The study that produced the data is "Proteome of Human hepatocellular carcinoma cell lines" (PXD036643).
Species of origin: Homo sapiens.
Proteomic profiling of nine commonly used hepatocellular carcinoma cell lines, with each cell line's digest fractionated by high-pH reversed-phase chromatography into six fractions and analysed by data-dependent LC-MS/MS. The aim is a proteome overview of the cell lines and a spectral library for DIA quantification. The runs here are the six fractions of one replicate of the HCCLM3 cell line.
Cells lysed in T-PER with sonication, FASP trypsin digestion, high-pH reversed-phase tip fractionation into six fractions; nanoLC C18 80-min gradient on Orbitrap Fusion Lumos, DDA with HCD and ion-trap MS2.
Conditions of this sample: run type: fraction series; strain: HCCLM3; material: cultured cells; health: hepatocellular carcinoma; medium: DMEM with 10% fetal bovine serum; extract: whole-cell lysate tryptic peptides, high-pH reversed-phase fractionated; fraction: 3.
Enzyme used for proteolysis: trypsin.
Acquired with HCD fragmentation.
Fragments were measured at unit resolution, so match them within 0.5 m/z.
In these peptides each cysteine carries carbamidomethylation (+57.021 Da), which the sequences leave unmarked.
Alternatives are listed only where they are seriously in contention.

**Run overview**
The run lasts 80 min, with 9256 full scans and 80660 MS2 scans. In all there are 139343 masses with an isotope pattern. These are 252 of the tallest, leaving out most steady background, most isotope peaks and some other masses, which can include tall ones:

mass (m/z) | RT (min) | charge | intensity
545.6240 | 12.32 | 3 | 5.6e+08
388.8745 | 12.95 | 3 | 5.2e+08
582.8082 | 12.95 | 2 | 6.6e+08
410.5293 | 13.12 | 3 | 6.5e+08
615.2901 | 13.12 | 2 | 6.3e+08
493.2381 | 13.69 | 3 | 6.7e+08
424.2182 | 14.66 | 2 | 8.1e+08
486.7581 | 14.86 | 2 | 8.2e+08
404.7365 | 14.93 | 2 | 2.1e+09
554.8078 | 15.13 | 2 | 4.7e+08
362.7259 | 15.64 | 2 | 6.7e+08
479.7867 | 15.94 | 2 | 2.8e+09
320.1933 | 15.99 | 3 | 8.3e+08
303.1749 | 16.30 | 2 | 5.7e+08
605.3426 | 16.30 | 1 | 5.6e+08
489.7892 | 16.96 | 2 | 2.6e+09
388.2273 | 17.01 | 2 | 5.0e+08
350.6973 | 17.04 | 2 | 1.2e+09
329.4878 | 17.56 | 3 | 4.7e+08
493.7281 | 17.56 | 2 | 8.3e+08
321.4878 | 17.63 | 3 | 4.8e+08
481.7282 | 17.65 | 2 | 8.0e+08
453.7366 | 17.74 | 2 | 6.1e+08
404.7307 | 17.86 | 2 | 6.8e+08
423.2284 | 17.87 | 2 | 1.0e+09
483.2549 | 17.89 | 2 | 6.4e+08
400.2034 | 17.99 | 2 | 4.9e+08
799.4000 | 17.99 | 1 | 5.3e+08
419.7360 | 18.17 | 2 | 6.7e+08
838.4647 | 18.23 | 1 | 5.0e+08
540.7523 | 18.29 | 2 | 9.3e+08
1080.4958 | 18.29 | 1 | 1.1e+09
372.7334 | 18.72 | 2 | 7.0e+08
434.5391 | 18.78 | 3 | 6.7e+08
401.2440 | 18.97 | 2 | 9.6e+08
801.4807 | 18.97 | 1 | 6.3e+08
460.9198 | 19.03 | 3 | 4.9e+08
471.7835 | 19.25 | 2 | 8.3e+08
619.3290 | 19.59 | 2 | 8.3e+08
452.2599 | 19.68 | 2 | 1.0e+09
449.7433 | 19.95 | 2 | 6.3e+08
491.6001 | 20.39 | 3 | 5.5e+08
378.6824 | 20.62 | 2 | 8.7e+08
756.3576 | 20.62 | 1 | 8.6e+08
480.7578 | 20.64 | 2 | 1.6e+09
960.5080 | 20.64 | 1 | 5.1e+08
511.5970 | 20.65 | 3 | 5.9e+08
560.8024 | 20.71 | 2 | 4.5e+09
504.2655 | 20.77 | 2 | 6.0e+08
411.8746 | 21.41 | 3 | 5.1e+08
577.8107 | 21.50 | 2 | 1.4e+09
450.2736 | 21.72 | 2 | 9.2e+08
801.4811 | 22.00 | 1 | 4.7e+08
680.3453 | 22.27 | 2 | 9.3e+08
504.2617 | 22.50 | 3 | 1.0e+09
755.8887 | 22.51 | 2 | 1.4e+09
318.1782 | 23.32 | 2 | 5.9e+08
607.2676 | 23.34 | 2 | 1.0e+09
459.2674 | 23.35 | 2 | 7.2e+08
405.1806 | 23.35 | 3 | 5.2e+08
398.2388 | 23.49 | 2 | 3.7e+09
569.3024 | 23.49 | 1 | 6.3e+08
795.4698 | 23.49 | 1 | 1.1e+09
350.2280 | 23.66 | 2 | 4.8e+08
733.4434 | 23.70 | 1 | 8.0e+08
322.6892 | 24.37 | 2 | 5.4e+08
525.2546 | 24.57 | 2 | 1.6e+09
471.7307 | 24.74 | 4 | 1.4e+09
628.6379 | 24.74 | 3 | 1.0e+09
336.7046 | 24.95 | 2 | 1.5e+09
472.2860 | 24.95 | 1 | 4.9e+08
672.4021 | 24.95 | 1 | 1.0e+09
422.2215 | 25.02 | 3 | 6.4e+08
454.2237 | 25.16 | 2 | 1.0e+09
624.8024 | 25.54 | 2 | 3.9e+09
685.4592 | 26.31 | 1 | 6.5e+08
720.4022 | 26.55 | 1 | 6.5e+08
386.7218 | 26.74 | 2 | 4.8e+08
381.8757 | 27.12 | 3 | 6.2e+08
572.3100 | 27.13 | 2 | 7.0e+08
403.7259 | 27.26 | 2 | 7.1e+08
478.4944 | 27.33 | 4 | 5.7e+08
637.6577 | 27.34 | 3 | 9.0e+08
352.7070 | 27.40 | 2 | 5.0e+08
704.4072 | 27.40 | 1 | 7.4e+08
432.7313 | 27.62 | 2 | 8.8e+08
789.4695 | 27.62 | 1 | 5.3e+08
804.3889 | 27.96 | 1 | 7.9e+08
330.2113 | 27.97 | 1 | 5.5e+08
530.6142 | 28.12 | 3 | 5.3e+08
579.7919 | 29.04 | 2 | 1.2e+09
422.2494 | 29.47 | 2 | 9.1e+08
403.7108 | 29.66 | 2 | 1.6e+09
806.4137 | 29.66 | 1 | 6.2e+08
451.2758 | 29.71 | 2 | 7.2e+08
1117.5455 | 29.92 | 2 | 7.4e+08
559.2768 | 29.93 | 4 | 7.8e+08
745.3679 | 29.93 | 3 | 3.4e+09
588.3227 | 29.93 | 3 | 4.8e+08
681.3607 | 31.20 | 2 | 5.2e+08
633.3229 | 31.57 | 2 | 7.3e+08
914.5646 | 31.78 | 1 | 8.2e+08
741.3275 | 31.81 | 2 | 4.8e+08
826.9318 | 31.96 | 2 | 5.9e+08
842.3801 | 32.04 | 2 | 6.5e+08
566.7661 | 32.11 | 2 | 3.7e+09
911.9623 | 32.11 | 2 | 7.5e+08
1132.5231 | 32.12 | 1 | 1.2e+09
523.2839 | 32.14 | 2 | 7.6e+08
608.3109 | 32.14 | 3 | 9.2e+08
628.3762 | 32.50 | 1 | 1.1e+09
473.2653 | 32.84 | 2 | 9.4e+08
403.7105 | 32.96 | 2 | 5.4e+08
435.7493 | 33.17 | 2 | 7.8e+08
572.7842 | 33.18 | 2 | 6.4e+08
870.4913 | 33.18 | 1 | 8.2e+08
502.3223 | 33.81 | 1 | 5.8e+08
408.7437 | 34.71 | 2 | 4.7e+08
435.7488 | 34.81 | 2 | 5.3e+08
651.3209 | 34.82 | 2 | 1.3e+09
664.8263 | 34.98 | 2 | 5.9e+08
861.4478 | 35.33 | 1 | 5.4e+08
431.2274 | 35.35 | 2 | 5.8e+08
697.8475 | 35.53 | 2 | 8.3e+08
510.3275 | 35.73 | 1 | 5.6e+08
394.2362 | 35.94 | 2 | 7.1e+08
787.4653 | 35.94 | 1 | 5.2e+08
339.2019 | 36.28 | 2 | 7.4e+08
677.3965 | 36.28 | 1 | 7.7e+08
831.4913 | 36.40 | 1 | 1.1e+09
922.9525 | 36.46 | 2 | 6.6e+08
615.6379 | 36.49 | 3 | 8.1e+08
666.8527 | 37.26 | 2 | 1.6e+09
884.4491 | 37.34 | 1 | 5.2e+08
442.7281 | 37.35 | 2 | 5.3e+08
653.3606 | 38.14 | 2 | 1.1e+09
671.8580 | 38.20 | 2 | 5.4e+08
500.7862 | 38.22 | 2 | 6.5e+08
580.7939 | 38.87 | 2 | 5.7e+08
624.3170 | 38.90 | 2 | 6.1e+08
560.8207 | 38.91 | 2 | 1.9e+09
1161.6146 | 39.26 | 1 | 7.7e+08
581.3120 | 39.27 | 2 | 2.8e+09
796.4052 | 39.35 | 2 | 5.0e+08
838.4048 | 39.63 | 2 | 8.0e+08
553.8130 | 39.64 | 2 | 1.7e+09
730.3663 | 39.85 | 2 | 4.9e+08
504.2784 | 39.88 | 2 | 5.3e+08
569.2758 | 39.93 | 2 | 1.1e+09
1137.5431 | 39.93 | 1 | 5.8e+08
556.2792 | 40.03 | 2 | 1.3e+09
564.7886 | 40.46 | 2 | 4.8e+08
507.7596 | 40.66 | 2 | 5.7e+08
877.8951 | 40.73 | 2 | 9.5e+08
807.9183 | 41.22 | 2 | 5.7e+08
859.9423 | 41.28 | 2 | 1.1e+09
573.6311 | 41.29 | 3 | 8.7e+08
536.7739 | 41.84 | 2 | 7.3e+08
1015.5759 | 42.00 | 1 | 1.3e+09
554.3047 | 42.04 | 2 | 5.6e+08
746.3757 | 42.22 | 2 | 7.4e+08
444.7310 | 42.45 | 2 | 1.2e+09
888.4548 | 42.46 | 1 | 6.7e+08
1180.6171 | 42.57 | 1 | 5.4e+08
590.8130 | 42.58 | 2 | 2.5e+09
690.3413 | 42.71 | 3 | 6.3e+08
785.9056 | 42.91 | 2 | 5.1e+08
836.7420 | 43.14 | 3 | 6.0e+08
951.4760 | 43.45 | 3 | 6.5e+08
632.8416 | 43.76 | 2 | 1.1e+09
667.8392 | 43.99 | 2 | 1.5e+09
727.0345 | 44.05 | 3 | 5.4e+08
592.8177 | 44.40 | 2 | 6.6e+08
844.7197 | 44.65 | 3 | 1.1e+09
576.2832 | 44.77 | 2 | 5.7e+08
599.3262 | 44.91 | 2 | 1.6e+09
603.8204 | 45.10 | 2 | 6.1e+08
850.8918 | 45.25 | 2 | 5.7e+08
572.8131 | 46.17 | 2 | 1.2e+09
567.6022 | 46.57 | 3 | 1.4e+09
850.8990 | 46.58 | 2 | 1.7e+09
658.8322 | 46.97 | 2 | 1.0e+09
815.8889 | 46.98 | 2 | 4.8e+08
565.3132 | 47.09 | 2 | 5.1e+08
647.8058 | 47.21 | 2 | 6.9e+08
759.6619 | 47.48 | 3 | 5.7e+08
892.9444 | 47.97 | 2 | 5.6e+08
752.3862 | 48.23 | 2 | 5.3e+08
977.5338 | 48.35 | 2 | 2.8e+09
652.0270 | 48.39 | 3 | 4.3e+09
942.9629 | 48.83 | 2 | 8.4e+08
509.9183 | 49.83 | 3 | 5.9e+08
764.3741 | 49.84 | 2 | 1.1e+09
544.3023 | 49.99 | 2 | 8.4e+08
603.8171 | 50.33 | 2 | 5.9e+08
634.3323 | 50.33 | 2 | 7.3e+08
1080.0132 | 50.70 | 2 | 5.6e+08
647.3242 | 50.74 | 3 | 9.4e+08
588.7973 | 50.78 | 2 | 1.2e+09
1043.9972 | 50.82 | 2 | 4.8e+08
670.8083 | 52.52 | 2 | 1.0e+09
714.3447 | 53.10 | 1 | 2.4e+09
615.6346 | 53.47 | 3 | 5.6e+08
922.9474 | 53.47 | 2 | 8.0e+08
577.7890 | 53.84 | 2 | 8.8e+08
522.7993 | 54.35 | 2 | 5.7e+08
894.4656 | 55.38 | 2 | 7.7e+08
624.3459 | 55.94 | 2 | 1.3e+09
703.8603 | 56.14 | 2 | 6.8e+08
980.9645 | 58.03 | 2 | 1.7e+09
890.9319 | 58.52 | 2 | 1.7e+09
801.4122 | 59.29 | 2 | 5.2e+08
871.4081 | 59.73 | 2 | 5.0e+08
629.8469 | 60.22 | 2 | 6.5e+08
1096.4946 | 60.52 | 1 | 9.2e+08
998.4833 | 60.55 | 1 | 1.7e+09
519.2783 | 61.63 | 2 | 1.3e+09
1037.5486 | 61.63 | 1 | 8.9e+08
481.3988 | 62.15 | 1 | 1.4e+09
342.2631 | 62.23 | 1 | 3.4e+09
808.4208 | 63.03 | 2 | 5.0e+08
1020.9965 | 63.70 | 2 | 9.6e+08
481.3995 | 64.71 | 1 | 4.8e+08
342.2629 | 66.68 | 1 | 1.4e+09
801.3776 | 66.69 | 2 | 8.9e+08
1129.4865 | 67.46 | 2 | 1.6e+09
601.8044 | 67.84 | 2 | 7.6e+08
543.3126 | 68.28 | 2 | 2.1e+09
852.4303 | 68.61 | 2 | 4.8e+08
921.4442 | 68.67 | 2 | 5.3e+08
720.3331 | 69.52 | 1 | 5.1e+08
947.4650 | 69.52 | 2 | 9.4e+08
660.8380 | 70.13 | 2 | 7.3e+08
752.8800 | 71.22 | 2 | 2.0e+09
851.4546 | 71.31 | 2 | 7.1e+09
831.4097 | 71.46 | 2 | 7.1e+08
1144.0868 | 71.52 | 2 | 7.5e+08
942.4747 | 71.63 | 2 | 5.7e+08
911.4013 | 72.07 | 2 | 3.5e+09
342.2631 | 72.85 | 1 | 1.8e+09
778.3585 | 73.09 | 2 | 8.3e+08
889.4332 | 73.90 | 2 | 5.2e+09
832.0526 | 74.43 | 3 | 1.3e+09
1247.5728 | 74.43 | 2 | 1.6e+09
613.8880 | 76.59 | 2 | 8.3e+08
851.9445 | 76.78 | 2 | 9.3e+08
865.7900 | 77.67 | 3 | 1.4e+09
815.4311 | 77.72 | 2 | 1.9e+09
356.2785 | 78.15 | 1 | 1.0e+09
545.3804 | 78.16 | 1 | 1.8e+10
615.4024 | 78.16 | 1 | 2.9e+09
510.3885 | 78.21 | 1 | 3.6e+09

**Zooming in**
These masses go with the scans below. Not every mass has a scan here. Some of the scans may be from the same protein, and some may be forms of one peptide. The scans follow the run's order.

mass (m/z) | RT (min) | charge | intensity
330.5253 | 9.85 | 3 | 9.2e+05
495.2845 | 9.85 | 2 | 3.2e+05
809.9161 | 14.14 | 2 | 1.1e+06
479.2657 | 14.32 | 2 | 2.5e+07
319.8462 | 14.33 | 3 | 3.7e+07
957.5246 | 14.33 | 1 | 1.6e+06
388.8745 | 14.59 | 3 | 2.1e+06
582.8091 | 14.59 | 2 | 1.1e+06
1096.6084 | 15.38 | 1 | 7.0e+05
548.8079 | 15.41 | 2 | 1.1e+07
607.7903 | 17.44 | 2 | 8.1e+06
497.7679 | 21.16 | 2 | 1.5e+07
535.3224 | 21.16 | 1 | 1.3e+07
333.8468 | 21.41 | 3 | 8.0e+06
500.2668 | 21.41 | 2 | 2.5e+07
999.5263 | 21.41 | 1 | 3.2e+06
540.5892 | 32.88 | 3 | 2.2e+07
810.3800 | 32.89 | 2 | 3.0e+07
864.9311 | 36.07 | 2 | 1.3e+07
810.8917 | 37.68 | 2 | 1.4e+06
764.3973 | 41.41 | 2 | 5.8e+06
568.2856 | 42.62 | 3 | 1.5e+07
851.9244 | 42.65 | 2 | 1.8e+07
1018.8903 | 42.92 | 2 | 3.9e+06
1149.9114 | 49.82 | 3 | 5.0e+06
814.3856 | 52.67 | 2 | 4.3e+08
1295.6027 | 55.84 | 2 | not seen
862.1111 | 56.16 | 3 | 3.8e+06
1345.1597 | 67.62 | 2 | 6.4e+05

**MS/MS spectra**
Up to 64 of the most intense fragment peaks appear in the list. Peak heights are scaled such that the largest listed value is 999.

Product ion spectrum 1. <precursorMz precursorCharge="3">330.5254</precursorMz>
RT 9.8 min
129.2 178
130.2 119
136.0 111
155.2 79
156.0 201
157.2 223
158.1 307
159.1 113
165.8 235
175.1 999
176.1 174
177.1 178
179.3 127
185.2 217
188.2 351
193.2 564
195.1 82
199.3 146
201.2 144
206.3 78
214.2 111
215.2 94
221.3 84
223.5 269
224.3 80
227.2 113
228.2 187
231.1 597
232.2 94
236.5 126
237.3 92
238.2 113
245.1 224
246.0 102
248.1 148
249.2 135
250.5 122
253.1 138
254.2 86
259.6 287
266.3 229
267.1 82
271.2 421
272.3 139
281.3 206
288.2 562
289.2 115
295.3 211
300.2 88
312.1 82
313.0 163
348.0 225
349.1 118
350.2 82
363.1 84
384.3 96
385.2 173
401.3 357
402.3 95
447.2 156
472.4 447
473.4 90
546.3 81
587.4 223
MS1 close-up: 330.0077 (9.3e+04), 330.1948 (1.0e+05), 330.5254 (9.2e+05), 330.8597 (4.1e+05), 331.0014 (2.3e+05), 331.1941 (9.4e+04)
Matched peaks: 175.1 -> y1; 288.2 -> y2; 472.4 -> y4; 271.2 -> y2-NH3; 401.3 -> y3; 158.1 -> y1-NH3; 266.3 -> b2; 587.4 -> y5; 295.3 -> b5++; 385.2 -> b3-H2O; 248.1 -> b2-H2O; 238.2 -> a2; 402.3 -> y3 13C; 473.4 -> y4 13C
Best candidate: HKHDALLR - confident
From: Protein phosphatase 1 regulatory subunit 16A (PPP1R16A, Q96I34)

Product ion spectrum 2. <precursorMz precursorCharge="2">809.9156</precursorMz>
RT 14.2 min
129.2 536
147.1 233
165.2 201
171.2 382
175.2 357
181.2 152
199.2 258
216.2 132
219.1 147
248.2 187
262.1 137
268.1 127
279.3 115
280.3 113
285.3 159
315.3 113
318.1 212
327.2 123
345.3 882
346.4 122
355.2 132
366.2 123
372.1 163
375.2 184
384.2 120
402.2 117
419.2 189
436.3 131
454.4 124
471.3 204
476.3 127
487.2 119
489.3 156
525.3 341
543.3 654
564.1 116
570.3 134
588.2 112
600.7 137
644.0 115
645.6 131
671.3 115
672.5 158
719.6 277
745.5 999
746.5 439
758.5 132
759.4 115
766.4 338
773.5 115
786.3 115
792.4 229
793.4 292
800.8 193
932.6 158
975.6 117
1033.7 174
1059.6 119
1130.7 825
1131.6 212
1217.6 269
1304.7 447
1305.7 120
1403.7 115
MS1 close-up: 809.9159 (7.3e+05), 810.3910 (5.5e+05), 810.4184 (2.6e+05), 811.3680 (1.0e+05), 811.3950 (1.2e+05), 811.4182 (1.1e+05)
Matched peaks: 345.3 -> y3; 1130.7 -> y11; 543.3 -> y5; 129.2 -> y1-H2O; 1304.7 -> y13; 1217.6 -> y12; 199.2 -> b2-NH3; 147.1 -> y1; 1131.6 -> y11 13C; 471.3 -> b5-H2O; 248.2 -> y2; 1033.7 -> y10; 932.6 -> y9; 489.3 -> b5; 216.2 -> b2; 758.5 -> y7; 327.2 -> y3-H2O; 1305.7 -> y13 13C; 384.2 -> b4-H2O; 975.6 -> b10; 402.2 -> b4; 1403.7 -> y14; 315.3 -> b3
Best candidate: KSVSSPTSSNTPTPTK - confident
From: Cytospin-B (SPECC1, Q5M775)

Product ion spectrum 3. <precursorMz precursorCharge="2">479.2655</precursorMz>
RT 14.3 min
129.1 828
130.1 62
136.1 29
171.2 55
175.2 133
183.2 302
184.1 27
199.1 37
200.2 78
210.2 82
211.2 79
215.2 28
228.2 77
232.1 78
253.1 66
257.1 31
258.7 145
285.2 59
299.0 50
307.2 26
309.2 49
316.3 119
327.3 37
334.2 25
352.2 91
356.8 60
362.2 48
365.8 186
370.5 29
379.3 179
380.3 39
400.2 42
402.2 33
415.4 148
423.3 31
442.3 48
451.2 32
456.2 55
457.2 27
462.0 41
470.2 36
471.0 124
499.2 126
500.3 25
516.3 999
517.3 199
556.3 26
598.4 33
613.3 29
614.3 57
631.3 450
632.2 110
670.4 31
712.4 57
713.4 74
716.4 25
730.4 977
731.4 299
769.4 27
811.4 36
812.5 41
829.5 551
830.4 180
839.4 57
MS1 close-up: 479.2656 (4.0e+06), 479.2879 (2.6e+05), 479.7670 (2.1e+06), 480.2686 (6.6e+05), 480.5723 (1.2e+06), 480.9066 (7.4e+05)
Matched peaks: 516.3 -> y4; 730.4 -> y6; 829.5 -> y7; 631.3 -> y5; 731.4 -> y6 13C; 517.3 -> y4 13C; 365.8 -> y6++; 830.4 -> y7 13C; 379.3 -> y3; 415.4 -> y7++; 258.7 -> y4++; 175.2 -> y1; 499.2 -> y4-NH3; 316.3 -> y5++; 632.2 -> y5 13C; 210.2 -> b2-H2O; 200.2 -> a2; 232.1 -> y2; 228.2 -> b2; 713.4 -> y6-NH3; 614.3 -> y5-NH3; 712.4 -> y6-H2O; 309.2 -> b3-H2O; 442.3 -> b4; 362.2 -> y3-NH3; 812.5 -> y7-NH3; 380.3 -> y3 13C; 327.3 -> b3; 811.4 -> y7-H2O; 613.3 -> y5-H2O; 215.2 -> y2-NH3; 500.3 -> y4-NH3 13C
Best candidate: KVVDHFGR - confident
From: 15-hydroxyprostaglandin dehydrogenase [NAD(+)] (HPGD, P15428)

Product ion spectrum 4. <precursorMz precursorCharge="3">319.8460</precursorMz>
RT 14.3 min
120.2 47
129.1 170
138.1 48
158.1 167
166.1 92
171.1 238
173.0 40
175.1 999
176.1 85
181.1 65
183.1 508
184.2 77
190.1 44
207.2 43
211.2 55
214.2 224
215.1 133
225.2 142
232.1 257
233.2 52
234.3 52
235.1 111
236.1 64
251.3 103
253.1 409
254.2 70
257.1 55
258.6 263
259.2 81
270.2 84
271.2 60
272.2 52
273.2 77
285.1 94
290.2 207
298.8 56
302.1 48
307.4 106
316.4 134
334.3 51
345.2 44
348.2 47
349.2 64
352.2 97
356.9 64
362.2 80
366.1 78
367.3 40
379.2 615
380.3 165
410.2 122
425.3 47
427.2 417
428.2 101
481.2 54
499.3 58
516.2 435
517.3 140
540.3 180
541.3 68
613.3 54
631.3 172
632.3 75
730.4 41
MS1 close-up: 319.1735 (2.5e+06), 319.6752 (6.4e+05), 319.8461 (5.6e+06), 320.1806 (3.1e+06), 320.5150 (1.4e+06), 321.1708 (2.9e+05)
Same neutral mass as scan 3, in a different charge state and at about the same time. Shared peaks include that scan's y1, y2, y3, y4, y4++, y5, y5++ and y6.
Matched peaks: 175.1 -> y1; 379.2 -> y3; 516.2 -> y4; 258.6 -> y4++; 232.1 -> y2; 290.2 -> b5++; 631.3 -> y5; 158.1 -> y1-NH3; 380.3 -> y3 13C; 517.3 -> y4 13C; 316.4 -> y5++; 632.3 -> y5 13C; 120.2 -> F immonium; 730.4 -> y6
Best candidate: KVVDHFGR - confident
From: 15-hydroxyprostaglandin dehydrogenase [NAD(+)] (HPGD, P15428)

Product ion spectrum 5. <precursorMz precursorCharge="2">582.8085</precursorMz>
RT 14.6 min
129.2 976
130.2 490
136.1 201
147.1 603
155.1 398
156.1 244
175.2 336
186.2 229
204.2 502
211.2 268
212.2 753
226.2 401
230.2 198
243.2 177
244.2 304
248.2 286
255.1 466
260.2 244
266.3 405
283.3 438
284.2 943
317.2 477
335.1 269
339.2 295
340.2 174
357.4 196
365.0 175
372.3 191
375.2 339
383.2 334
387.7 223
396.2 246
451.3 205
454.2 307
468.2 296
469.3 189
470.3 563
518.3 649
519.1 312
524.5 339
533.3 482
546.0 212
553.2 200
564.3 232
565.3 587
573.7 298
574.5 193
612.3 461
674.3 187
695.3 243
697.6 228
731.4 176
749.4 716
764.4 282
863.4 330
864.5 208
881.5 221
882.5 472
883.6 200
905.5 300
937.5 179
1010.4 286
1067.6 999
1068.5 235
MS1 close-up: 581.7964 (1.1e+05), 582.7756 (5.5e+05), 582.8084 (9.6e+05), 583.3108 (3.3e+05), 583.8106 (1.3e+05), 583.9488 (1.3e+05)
Matched peaks: 1067.6 -> y11; 129.2 -> y1-H2O; 284.2 -> y2; 212.2 -> b3; 147.1 -> y1; 470.3 -> y4; 882.5 -> y8; 255.1 -> a4; 283.3 -> b4; 155.1 -> b2; 383.2 -> y3; 573.7 -> precursor-H2O++; 468.2 -> b6; 1010.4 -> y10; 764.4 -> b9-H2O; 695.3 -> b8; 1068.5 -> y11 13C; 564.3 -> b7-H2O; 697.6 -> y6; 881.5 -> b10; 451.3 -> b6-NH3; 883.6 -> y8 13C; 340.2 -> b5
Best candidate: PGGAGQNISVHK - confident
From: Cytospin-B (SPECC1, Q5M775)

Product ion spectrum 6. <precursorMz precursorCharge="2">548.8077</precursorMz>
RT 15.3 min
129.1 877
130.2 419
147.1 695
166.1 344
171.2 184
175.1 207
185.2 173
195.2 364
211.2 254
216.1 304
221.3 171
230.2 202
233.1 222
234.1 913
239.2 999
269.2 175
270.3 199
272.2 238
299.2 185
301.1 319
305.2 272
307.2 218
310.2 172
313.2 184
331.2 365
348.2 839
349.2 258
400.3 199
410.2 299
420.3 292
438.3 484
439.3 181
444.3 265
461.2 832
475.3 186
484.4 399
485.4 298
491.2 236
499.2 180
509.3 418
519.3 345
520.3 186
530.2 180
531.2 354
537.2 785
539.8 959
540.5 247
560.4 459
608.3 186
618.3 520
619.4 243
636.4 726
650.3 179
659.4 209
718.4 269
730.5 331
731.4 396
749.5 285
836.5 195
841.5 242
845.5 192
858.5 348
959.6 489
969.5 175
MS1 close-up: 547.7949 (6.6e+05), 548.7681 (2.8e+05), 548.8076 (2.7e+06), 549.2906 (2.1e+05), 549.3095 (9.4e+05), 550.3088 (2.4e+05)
Matched peaks: 239.2 -> b2; 539.8 -> precursor-H2O++; 234.1 -> y2; 129.1 -> y1-H2O; 348.2 -> y3; 461.2 -> y4; 537.2 -> b5; 636.4 -> b6; 147.1 -> y1; 618.3 -> b6-H2O; 959.6 -> y9; 438.3 -> b4; 560.4 -> y5; 731.4 -> b7-H2O; 858.5 -> y8; 519.3 -> b5-H2O; 730.5 -> y7; 410.2 -> a4; 420.3 -> b4-H2O; 749.5 -> b7; 211.2 -> a2; 841.5 -> y8-NH3; 659.4 -> y6; 845.5 -> b8-H2O; 439.3 -> b4 13C; 269.2 -> b5++
Best candidate: HTQAVVLNSK - confident
From: Phosphatidylinositol 4-kinase beta (PI4KB, Q9UBF8)

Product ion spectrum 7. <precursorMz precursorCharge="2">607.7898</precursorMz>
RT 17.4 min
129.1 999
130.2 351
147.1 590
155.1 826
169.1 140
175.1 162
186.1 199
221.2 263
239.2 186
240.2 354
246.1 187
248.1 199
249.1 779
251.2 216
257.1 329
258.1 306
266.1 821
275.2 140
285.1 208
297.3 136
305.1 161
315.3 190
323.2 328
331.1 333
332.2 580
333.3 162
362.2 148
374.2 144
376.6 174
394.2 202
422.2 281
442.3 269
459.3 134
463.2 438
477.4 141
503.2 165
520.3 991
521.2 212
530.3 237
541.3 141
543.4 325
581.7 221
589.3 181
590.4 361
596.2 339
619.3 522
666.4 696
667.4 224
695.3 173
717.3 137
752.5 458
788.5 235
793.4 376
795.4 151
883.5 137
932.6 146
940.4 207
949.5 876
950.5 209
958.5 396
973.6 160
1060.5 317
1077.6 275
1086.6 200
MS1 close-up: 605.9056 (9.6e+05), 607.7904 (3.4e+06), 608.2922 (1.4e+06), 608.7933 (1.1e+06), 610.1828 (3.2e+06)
Matched peaks: 129.1 -> y1-H2O; 949.5 -> y9; 266.1 -> b2; 249.1 -> b2-NH3 or b5++; 147.1 -> y1; 590.4 -> y5; 422.2 -> b4-H2O; 950.5 -> y9 13C; 1086.6 -> y10; 248.1 -> b2-H2O; 246.1 -> y2
Best candidate: QHSSGQENTVK - confident
From: Zinc finger protein Rlf (RLF, Q13129)

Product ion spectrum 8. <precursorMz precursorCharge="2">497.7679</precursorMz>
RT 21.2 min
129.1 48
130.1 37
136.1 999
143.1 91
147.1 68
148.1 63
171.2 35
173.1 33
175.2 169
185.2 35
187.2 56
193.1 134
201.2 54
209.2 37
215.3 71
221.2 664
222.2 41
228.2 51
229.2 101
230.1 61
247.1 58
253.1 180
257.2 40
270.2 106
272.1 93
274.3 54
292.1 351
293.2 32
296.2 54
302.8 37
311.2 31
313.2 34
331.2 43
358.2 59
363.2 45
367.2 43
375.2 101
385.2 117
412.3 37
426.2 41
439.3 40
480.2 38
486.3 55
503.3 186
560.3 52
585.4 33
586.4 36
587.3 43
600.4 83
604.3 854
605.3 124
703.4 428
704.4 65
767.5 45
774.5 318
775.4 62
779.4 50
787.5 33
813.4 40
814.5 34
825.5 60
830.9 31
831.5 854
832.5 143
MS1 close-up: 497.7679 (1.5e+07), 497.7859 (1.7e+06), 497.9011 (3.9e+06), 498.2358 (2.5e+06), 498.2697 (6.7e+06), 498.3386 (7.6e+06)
Matched peaks: 831.5 -> y8; 604.3 -> y5; 221.2 -> b2; 703.4 -> y6; 292.1 -> b3; 774.5 -> y7; 503.3 -> y4; 175.2 -> y1; 832.5 -> y8 13C; 193.1 -> a2; 605.3 -> y5 13C; 375.2 -> y3; 775.4 -> y7 13C; 358.2 -> y3-NH3; 486.3 -> y4-NH3; 274.3 -> y2; 363.2 -> a4; 587.3 -> y5-NH3; 813.4 -> y8-H2O; 257.2 -> y2-NH3; 586.4 -> y5-H2O
Best candidate: YGAVTQTVR - confident
From: Phosphomevalonate kinase (PMVK, Q15126)

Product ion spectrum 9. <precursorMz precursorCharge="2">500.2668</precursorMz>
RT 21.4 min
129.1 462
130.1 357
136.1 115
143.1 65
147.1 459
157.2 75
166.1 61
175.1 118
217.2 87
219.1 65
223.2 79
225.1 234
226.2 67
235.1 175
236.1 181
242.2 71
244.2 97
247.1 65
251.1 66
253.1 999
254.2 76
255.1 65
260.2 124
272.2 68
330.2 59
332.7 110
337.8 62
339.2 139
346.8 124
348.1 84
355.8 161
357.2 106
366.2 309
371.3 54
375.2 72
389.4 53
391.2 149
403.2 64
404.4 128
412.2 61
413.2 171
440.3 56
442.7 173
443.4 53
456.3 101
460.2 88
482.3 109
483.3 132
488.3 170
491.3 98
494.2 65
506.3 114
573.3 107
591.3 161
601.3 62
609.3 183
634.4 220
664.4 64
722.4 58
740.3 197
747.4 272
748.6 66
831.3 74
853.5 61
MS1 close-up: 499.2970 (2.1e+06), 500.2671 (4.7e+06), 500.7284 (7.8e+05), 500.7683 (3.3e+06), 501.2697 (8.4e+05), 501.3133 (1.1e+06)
Matched peaks: 253.1 -> b2; 129.1 -> y1-H2O; 147.1 -> y1; 366.2 -> b3; 747.4 -> y6; 225.1 -> a2; 634.4 -> y5; 740.3 -> b6; 609.3 -> b5; 235.1 -> b2-H2O; 442.7 -> y7++; 488.3 -> y4-H2O; 591.3 -> b5-H2O; 391.2 -> y3; 260.2 -> y2; 506.3 -> y4; 491.3 -> precursor-H2O++; 348.1 -> b3-H2O; 242.2 -> y2-H2O; 748.6 -> y6 13C; 494.2 -> b4; 853.5 -> b7; 722.4 -> b6-H2O
Best candidate: DHIKDMIK - confident
From: 15-hydroxyprostaglandin dehydrogenase [NAD(+)] (HPGD, P15428)

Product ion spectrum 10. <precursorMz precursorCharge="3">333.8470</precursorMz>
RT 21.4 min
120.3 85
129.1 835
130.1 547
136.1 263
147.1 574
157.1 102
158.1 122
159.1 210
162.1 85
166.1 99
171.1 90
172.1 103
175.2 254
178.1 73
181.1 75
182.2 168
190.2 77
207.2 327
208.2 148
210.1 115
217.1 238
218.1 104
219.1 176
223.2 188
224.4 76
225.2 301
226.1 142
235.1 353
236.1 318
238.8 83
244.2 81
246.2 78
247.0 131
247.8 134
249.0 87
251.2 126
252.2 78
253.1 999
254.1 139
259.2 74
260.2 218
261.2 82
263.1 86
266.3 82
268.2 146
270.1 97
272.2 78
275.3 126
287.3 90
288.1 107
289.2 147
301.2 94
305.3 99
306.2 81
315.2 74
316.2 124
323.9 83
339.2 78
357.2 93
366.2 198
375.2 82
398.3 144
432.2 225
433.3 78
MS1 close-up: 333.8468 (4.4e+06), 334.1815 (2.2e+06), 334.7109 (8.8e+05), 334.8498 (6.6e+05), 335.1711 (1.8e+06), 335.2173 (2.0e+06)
The same neutral mass as scan 9, at another charge and at about the same time. Recurring here: scan 9's b2, b3, y1 and y2.
Matched peaks: 253.1 -> b2; 129.1 -> y1-H2O; 147.1 -> y1; 225.2 -> a2; 260.2 -> y2; 366.2 -> b3; 305.3 -> b5++
Best candidate: DHIKDMIK - confident
From: 15-hydroxyprostaglandin dehydrogenase [NAD(+)] (HPGD, P15428)

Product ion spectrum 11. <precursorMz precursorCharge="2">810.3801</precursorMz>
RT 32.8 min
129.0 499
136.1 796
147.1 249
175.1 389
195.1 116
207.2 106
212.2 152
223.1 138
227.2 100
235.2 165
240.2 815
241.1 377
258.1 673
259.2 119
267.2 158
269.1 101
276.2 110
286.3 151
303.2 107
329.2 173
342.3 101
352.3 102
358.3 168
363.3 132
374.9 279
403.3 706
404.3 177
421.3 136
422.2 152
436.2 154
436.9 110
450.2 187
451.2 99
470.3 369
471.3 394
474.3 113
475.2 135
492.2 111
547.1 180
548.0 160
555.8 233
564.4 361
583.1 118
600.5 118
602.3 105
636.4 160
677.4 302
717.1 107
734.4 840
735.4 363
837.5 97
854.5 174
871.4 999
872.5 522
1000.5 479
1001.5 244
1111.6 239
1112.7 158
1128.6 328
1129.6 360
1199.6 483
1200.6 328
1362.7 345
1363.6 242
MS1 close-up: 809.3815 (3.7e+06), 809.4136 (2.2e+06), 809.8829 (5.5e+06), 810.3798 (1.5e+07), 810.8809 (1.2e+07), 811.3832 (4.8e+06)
Matched peaks: 871.4 -> y7; 734.4 -> y6; 240.2 -> b2-H2O; 136.1 -> Y immonium; 403.3 -> b3-H2O; 258.1 -> b2; 872.5 -> y7 13C; 1199.6 -> y10; 1000.5 -> y8; 175.1 -> y1; 735.4 -> y6 13C; 564.4 -> y4; 1362.7 -> y11; 1200.6 -> y10 13C; 1128.6 -> y9; 677.4 -> y5; 1001.5 -> y8 13C; 1363.6 -> y11 13C; 1111.6 -> y9-NH3; 555.8 -> y9-H2O++; 450.2 -> y3; 404.3 -> b3-H2O 13C; 854.5 -> y7-NH3; 1112.7 -> y9-NH3 13C; 436.2 -> y7++; 421.3 -> b3; 475.2 -> b4-NH3; 600.5 -> y10++; 474.3 -> b4-H2O; 492.2 -> b4; 303.2 -> y2; 602.3 -> b5-H2O
Best candidate: EQYAQEHGLNFQR - confident
From: Phosphomevalonate kinase (PMVK, Q15126)

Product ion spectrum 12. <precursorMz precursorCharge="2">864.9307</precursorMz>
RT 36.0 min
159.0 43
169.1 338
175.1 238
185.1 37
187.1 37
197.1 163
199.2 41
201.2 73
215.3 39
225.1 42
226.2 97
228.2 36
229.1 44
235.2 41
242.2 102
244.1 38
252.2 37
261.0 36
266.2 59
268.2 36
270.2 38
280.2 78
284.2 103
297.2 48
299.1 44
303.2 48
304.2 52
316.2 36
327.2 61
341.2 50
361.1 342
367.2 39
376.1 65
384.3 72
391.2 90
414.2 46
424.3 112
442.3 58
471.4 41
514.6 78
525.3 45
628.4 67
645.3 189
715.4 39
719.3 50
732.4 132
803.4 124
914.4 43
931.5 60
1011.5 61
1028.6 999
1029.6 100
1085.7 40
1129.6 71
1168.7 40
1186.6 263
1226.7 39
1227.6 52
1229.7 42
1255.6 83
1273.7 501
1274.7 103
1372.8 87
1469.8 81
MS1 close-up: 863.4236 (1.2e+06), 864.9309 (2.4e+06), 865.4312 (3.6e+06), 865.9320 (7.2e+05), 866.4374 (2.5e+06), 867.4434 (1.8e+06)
Matched peaks: 1028.6 -> y9; 1273.7 -> y12; 1186.6 -> y11; 175.1 -> y1; 645.3 -> y5; 732.4 -> y6; 803.4 -> y7; 1274.7 -> y12 13C; 242.2 -> b3-H2O; 1029.6 -> y9 13C; 1372.8 -> y13; 1255.6 -> y12-H2O; 1469.8 -> y14; 1129.6 -> y10; 1011.5 -> y9-NH3; 931.5 -> y8; 304.2 -> y2; 525.3 -> b6-H2O; 914.4 -> y8-NH3; 159.0 -> b2; 1168.7 -> y11-H2O; 715.4 -> y6-NH3
Best candidate: ASTPVSGTPQASPMIER - confident
From: BAR/IMD domain-containing adapter protein 2-like 1 (BAIAP2L1, Q9UHR4)

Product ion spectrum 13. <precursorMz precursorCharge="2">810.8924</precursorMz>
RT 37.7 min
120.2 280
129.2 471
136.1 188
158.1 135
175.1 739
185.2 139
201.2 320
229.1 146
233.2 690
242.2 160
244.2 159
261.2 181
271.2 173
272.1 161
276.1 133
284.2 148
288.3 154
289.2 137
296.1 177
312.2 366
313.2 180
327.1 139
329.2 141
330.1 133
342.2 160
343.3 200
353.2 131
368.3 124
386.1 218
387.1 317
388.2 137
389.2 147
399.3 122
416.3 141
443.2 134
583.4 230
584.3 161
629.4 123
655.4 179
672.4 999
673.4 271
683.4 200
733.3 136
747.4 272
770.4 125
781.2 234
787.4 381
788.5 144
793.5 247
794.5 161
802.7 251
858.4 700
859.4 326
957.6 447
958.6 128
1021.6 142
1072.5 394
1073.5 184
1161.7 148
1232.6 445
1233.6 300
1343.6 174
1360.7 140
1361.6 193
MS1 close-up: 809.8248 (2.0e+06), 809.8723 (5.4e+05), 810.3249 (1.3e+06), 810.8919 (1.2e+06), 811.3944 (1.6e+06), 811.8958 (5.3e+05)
Matched peaks: 672.4 -> y5; 175.1 -> y1; 858.4 -> y7; 233.2 -> a2; 957.6 -> y8; 1232.6 -> y10; 1072.5 -> y9; 787.4 -> y6; 859.4 -> y7 13C; 1233.6 -> y10 13C; 673.4 -> y5 13C; 1073.5 -> y9 13C; 261.2 -> b2; 655.4 -> y5-NH3; 1343.6 -> y11-NH3; 271.2 -> y2-NH3; 288.3 -> y2; 389.2 -> b3; 788.5 -> y6 13C; 416.3 -> y3; 1360.7 -> y11; 158.1 -> y1-NH3; 958.6 -> y8 13C; 770.4 -> y6-NH3; 399.3 -> y3-NH3
Best candidate: FIQCDVADQQQLR - confident
From: 15-hydroxyprostaglandin dehydrogenase [NAD(+)] (HPGD, P15428)

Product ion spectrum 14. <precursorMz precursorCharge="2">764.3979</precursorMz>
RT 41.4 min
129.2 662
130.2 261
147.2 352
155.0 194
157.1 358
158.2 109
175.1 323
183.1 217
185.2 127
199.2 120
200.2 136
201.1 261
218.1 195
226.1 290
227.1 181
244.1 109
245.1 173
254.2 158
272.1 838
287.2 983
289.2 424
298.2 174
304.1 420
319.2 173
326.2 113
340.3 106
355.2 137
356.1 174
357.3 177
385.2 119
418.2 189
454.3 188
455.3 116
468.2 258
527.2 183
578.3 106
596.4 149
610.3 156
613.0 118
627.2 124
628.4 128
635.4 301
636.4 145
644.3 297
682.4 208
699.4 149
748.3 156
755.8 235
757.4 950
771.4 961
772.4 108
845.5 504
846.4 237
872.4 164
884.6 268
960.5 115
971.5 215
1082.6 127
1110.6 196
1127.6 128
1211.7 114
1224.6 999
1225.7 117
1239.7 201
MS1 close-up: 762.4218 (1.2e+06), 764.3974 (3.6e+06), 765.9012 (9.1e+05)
Matched peaks: 1224.6 -> y11; 287.2 -> b2-NH3; 771.4 -> b7; 757.4 -> y6; 272.1 -> y2-NH3; 289.2 -> y2; 304.1 -> b2; 157.1 -> y1-H2O; 175.1 -> y1; 644.3 -> y5; 884.6 -> b8; 971.5 -> y8; 1239.7 -> b11; 1110.6 -> b10; 418.2 -> y3; 872.4 -> y7; 628.4 -> a6; 1127.6 -> y10; 1082.6 -> a10; 613.0 -> y11++; 1225.7 -> y11 13C; 1211.7 -> a11; 772.4 -> b7 13C
Best candidate: FRPGVVDLPEENR - confident
From: Double-strand-break repair protein rad21 homolog (RAD21, O60216)

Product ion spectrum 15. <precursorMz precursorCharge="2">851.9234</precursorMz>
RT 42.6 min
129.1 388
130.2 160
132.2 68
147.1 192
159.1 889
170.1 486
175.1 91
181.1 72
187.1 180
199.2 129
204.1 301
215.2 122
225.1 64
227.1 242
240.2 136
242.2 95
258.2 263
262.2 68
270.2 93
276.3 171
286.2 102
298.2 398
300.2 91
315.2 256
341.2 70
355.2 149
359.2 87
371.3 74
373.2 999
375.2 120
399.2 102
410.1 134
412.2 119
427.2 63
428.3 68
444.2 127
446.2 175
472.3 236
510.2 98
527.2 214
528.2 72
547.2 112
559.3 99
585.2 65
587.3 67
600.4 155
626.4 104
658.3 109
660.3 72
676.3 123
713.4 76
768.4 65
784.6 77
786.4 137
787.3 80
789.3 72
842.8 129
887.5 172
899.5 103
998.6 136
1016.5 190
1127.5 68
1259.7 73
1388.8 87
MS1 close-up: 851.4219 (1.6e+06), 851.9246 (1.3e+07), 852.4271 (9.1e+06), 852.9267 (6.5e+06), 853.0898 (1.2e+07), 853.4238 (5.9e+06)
Matched peaks: 373.2 -> y3; 298.2 -> b2-NH3; 129.1 -> y1-H2O; 258.2 -> y2-H2O; 315.2 -> b2; 472.3 -> y4; 527.2 -> b4-H2O; 147.1 -> y1; 276.3 -> y2; 600.4 -> y5; 355.2 -> y3-H2O; 786.4 -> b6-H2O; 998.6 -> y9; 842.8 -> precursor-H2O++; 444.2 -> b3; 899.5 -> y8; 1388.8 -> y12; 784.6 -> y7; 713.4 -> y6; 1259.7 -> y11; 427.2 -> b3-NH3
Best candidate: WQETCVDAIKVPEK - confident
From: BAR/IMD domain-containing adapter protein 2-like 1 (BAIAP2L1, Q9UHR4)

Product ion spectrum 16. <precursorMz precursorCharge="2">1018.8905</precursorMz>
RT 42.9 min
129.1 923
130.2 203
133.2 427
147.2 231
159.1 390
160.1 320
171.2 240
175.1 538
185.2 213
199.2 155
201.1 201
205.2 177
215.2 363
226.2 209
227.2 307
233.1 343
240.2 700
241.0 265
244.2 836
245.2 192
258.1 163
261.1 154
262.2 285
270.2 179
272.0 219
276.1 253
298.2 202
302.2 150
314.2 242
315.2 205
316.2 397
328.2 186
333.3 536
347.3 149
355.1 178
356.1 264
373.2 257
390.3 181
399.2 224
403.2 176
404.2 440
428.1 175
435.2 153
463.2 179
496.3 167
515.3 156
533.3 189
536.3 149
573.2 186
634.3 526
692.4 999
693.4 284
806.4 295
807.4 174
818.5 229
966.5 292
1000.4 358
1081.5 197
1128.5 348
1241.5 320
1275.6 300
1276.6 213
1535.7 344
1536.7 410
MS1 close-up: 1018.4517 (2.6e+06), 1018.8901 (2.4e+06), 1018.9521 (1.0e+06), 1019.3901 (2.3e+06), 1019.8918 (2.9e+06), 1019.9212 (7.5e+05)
Matched peaks: 129.1 -> y1-H2O; 333.3 -> y2; 634.3 -> y5; 404.2 -> y3; 316.2 -> b3-H2O or y2-NH3; 159.1 -> W immonium; 215.2 -> b2-H2O; 233.1 -> b2; 1241.5 -> y10; 806.4 -> y7; 966.5 -> y8; 147.2 -> y1; 1081.5 -> y9; 533.3 -> y4; 205.2 -> a2; 403.2 -> b4-H2O; 807.4 -> y7 13C; 515.3 -> y4-H2O
Best candidate: MTTSGGGGFCDCGDTEAWK - confident
From: E3 ubiquitin-protein ligase UBR2 (UBR2, Q8IWV8)

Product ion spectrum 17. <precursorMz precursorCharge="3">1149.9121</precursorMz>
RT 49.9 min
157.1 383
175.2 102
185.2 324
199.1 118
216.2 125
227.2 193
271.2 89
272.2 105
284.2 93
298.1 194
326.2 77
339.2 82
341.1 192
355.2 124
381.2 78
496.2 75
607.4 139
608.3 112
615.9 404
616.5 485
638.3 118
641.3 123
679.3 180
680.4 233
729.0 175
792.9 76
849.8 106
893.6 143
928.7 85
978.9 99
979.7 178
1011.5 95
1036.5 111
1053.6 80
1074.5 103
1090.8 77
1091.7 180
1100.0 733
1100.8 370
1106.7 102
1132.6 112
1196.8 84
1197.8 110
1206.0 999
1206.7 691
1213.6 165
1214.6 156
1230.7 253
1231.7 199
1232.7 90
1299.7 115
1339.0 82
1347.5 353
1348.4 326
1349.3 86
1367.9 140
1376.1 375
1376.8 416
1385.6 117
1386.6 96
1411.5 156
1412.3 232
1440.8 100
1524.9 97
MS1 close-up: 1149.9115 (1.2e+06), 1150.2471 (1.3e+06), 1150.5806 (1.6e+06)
Matched peaks: 1206.0 -> y24++ or b24++; 1100.0 -> y22++ or b22-H2O++; 615.9 -> y13++; 157.1 -> a2 or y1-H2O; 1376.1 -> y28++; 1347.5 -> y27++; 185.2 -> b2; 1230.7 -> y13; 680.4 -> b7-NH3 or y14++; 1231.7 -> y13 13C; 679.3 -> b7-H2O; 729.0 -> y15++; 1213.6 -> y13-NH3; 1411.5 -> y29++; 1214.6 -> y13-NH3 13C; 641.3 -> y7; 1036.5 -> y11; 849.8 -> y17++; 272.2 -> y2 or b3; 175.2 -> y1; 978.9 -> y20++; 928.7 -> y19++; 1090.8 -> y22-H2O++; 792.9 -> y16++
Best candidate: ALSQPEAGPGEPDQLTASLQPEPPAPARPSAGGPR isolated at M+1 - possible; else ALSQPEAGPGEPDQLTASLQ(deam)PEPPAPARPSAGGPR - unlikely; else ALSQPEAGPGEPDQ(deam)LTASLQPEPPAPARPSAGGPR - unlikely
From: E3 ubiquitin-protein ligase AMFR (AMFR, Q9UKV5)

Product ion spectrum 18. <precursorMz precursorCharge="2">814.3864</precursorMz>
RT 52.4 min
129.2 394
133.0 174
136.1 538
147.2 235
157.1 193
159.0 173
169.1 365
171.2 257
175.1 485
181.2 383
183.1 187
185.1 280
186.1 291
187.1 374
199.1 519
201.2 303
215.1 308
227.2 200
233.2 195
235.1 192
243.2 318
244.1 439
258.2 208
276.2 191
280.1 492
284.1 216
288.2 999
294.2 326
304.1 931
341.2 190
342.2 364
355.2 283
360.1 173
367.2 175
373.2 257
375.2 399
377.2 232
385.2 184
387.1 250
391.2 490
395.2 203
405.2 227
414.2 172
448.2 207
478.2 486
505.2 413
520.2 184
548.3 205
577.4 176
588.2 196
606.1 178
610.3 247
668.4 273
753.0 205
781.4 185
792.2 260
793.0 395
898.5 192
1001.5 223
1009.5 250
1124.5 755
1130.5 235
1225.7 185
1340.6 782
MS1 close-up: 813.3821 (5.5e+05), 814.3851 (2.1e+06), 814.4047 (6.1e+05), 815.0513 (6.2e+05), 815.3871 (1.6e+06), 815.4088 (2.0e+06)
Matched peaks: 304.1 -> b3; 1124.5 -> y10; 136.1 -> Y immonium; 391.2 -> y3; 478.2 -> y4; 375.2 -> a4; 294.2 -> y2; 373.2 -> y3-H2O; 1009.5 -> y9-H2O; 147.2 -> y1; 898.5 -> y8; 276.2 -> y2-H2O or a3; 1225.7 -> y11; 385.2 -> b4-H2O; 577.4 -> y5
Best candidate: MGDVTPEGTYVSPFK - confident
From: Peroxisomal acyl-coenzyme A oxidase 3 (ACOX3, O15254)

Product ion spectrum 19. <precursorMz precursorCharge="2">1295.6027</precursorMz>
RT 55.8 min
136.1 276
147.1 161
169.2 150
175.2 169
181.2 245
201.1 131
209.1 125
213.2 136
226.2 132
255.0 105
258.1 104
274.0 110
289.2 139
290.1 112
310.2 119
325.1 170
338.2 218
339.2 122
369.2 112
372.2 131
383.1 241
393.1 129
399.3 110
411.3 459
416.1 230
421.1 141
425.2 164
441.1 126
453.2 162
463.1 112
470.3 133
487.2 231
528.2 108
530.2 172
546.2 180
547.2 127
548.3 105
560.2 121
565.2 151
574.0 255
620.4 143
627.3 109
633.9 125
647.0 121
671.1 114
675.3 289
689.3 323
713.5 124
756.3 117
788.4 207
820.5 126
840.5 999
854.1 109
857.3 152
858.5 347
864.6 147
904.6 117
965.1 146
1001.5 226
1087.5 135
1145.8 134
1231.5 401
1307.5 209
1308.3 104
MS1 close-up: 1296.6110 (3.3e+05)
Matched peaks: 411.3 -> b4; 858.5 -> y15-H2O++; 689.3 -> b6; 136.1 -> Y immonium; 574.0 -> b5; 383.1 -> a4; 1001.5 -> y9; 546.2 -> a5; 175.2 -> a2; 147.1 -> y1; 857.3 -> b8; 565.2 -> y5; 289.2 -> y3; 1087.5 -> b10; 201.1 -> y2-NH3; 393.1 -> b4-H2O; 671.1 -> b6-H2O; 274.0 -> b3
Best candidate: TTAHYDPATEEFIIHSPDFEAAK - confident
From: Peroxisomal acyl-coenzyme A oxidase 3 (ACOX3, O15254)

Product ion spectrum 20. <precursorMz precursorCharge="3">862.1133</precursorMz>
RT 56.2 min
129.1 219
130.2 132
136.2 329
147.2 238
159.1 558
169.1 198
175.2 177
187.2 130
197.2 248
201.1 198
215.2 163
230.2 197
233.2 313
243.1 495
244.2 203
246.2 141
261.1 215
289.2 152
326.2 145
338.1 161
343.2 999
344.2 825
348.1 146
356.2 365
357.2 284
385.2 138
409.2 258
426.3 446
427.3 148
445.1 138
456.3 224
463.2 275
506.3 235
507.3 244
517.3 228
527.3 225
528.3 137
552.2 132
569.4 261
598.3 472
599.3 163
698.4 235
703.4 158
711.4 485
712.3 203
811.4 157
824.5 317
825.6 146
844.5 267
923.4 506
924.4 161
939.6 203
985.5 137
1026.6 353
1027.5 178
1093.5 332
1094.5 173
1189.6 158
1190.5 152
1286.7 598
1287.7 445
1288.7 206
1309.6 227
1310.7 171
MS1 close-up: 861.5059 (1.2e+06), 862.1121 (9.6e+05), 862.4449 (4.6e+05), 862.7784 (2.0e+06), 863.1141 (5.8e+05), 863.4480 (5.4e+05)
Matched peaks: 1286.7 -> y12; 711.4 -> y7; 598.3 -> y6; 426.3 -> y4; 1287.7 -> y12 13C; 356.2 -> y7++; 1026.6 -> y10; 136.2 -> Y immonium; 824.5 -> y8; 569.4 -> b5; 409.2 -> y4-NH3; 698.4 -> b6 or b12++; 527.3 -> y5; 456.3 -> b4; 129.1 -> b2++; 939.6 -> y9; 712.3 -> y7 13C; 1027.5 -> y10 13C; 175.2 -> y1; 599.3 -> y6 13C; 1189.6 -> y11; 811.4 -> b7; 427.3 -> y4 13C; 825.6 -> y8 13C; 385.2 -> b3
Best candidate: KQQAIELTQEEPYSDIIATPGPR - confident
From: Double-strand-break repair protein rad21 homolog (RAD21, O60216)

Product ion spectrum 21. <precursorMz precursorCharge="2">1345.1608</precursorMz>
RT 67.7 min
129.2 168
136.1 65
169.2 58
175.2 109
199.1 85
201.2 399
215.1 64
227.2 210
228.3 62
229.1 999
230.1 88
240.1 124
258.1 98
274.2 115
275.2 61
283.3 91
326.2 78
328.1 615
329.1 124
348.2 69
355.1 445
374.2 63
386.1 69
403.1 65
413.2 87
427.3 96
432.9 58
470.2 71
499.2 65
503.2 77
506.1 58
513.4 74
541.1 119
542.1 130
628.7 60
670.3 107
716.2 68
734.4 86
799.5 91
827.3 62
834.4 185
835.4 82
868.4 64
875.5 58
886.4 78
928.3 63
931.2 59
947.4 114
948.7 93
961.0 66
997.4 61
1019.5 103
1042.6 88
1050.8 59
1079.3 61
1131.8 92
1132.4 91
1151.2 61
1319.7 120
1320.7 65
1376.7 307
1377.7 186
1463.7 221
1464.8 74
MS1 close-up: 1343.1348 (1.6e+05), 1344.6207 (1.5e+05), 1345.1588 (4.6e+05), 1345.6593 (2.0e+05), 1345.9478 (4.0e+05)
Matched peaks: 229.1 -> b2; 328.1 -> b3; 201.2 -> a2; 1376.7 -> y12; 1463.7 -> y13; 1377.7 -> y12 13C; 834.4 -> y7; 1319.7 -> y11; 274.2 -> y2; 947.4 -> y8; 175.2 -> y1; 427.3 -> b4; 1131.8 -> y19++; 835.4 -> y7 13C; 1464.8 -> y13 13C; 386.1 -> y3-NH3; 403.1 -> y3; 1320.7 -> y11 13C
Best candidate: DLVVPEKWEESGPQFITNSEEVR isolated at M+1 - confident
From: Mitotic spindle assembly checkpoint protein MAD2A (MAD2L1, Q13257)

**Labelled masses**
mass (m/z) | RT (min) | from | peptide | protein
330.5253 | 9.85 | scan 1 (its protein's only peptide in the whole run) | HKHDALLR | PPP1R16A (rests on one peptide)
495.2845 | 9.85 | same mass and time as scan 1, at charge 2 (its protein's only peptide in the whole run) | HKHDALLR | PPP1R16A (rests on one peptide)
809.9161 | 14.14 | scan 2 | KSVSSPTSSNTPTPTK | SPECC1
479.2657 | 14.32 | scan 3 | KVVDHFGR | HPGD
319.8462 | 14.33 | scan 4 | KVVDHFGR | HPGD
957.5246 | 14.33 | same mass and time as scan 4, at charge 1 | KVVDHFGR | HPGD
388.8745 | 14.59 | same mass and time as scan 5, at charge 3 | PGGAGQNISVHK | SPECC1
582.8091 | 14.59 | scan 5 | PGGAGQNISVHK | SPECC1
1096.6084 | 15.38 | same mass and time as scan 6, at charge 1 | HTQAVVLNSK | PI4KB
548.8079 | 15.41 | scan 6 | HTQAVVLNSK | PI4KB
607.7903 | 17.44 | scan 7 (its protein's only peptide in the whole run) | QHSSGQENTVK | RLF (rests on one peptide)
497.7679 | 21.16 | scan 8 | YGAVTQTVR | PMVK
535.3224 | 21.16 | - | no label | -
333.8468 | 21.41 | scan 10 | DHIKDMIK | HPGD
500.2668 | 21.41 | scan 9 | DHIKDMIK | HPGD
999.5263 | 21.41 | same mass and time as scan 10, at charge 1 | DHIKDMIK | HPGD
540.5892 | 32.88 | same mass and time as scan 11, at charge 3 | EQYAQEHGLNFQR | PMVK
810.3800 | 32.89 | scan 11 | EQYAQEHGLNFQR | PMVK
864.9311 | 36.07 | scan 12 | ASTPVSGTPQASPMIER | BAIAP2L1
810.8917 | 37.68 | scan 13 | FIQCDVADQQQLR | HPGD
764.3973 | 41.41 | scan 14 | FRPGVVDLPEENR | RAD21
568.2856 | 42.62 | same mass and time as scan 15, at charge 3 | WQETCVDAIKVPEK | BAIAP2L1
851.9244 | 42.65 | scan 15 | WQETCVDAIKVPEK | BAIAP2L1
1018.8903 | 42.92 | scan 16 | MTTSGGGGFCDCGDTEAWK | UBR2
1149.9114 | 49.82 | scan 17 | ALSQPEAGPGEPDQLTASLQPEPPAPARPSAGGPR isolated at M+1 (modification uncertain) | AMFR
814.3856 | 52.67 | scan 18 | MGDVTPEGTYVSPFK | ACOX3
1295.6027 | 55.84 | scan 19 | TTAHYDPATEEFIIHSPDFEAAK | ACOX3
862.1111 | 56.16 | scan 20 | KQQAIELTQEEPYSDIIATPGPR | RAD21
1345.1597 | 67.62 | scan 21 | DLVVPEKWEESGPQFITNSEEVR isolated at M+1 | MAD2L1

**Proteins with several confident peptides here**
- Scans 2 and 5: 2 peptides of Cytospin-B (SPECC1, Q5M775). These scans cover residues 130-145 and 832-843 of its 1068 residues.
- Scans 3, 4, 9, 10 and 13: 3 peptides of 15-hydroxyprostaglandin dehydrogenase [NAD(+)] (HPGD, P15428). These scans cover residues 60-72, 77-84 and 208-215 of its 266 residues.
- Scans 8 and 11: 2 peptides of Phosphomevalonate kinase (PMVK, Q15126). These scans cover residues 49-61 and 122-130 of its 192 residues.
- Scans 12 and 15: 2 peptides of BAR/IMD domain-containing adapter protein 2-like 1 (BAIAP2L1, Q9UHR4). These scans cover residues 225-238 and 250-266 of its 511 residues.
- Scans 14 and 20: 2 peptides of Double-strand-break repair protein rad21 homolog (RAD21, O60216). These scans cover residues 89-101 and 605-627 of its 631 residues.
- Scans 18 and 19: 2 peptides of Peroxisomal acyl-coenzyme A oxidase 3 (ACOX3, O15254). These scans cover residues 172-194 and 277-291 of its 700 residues.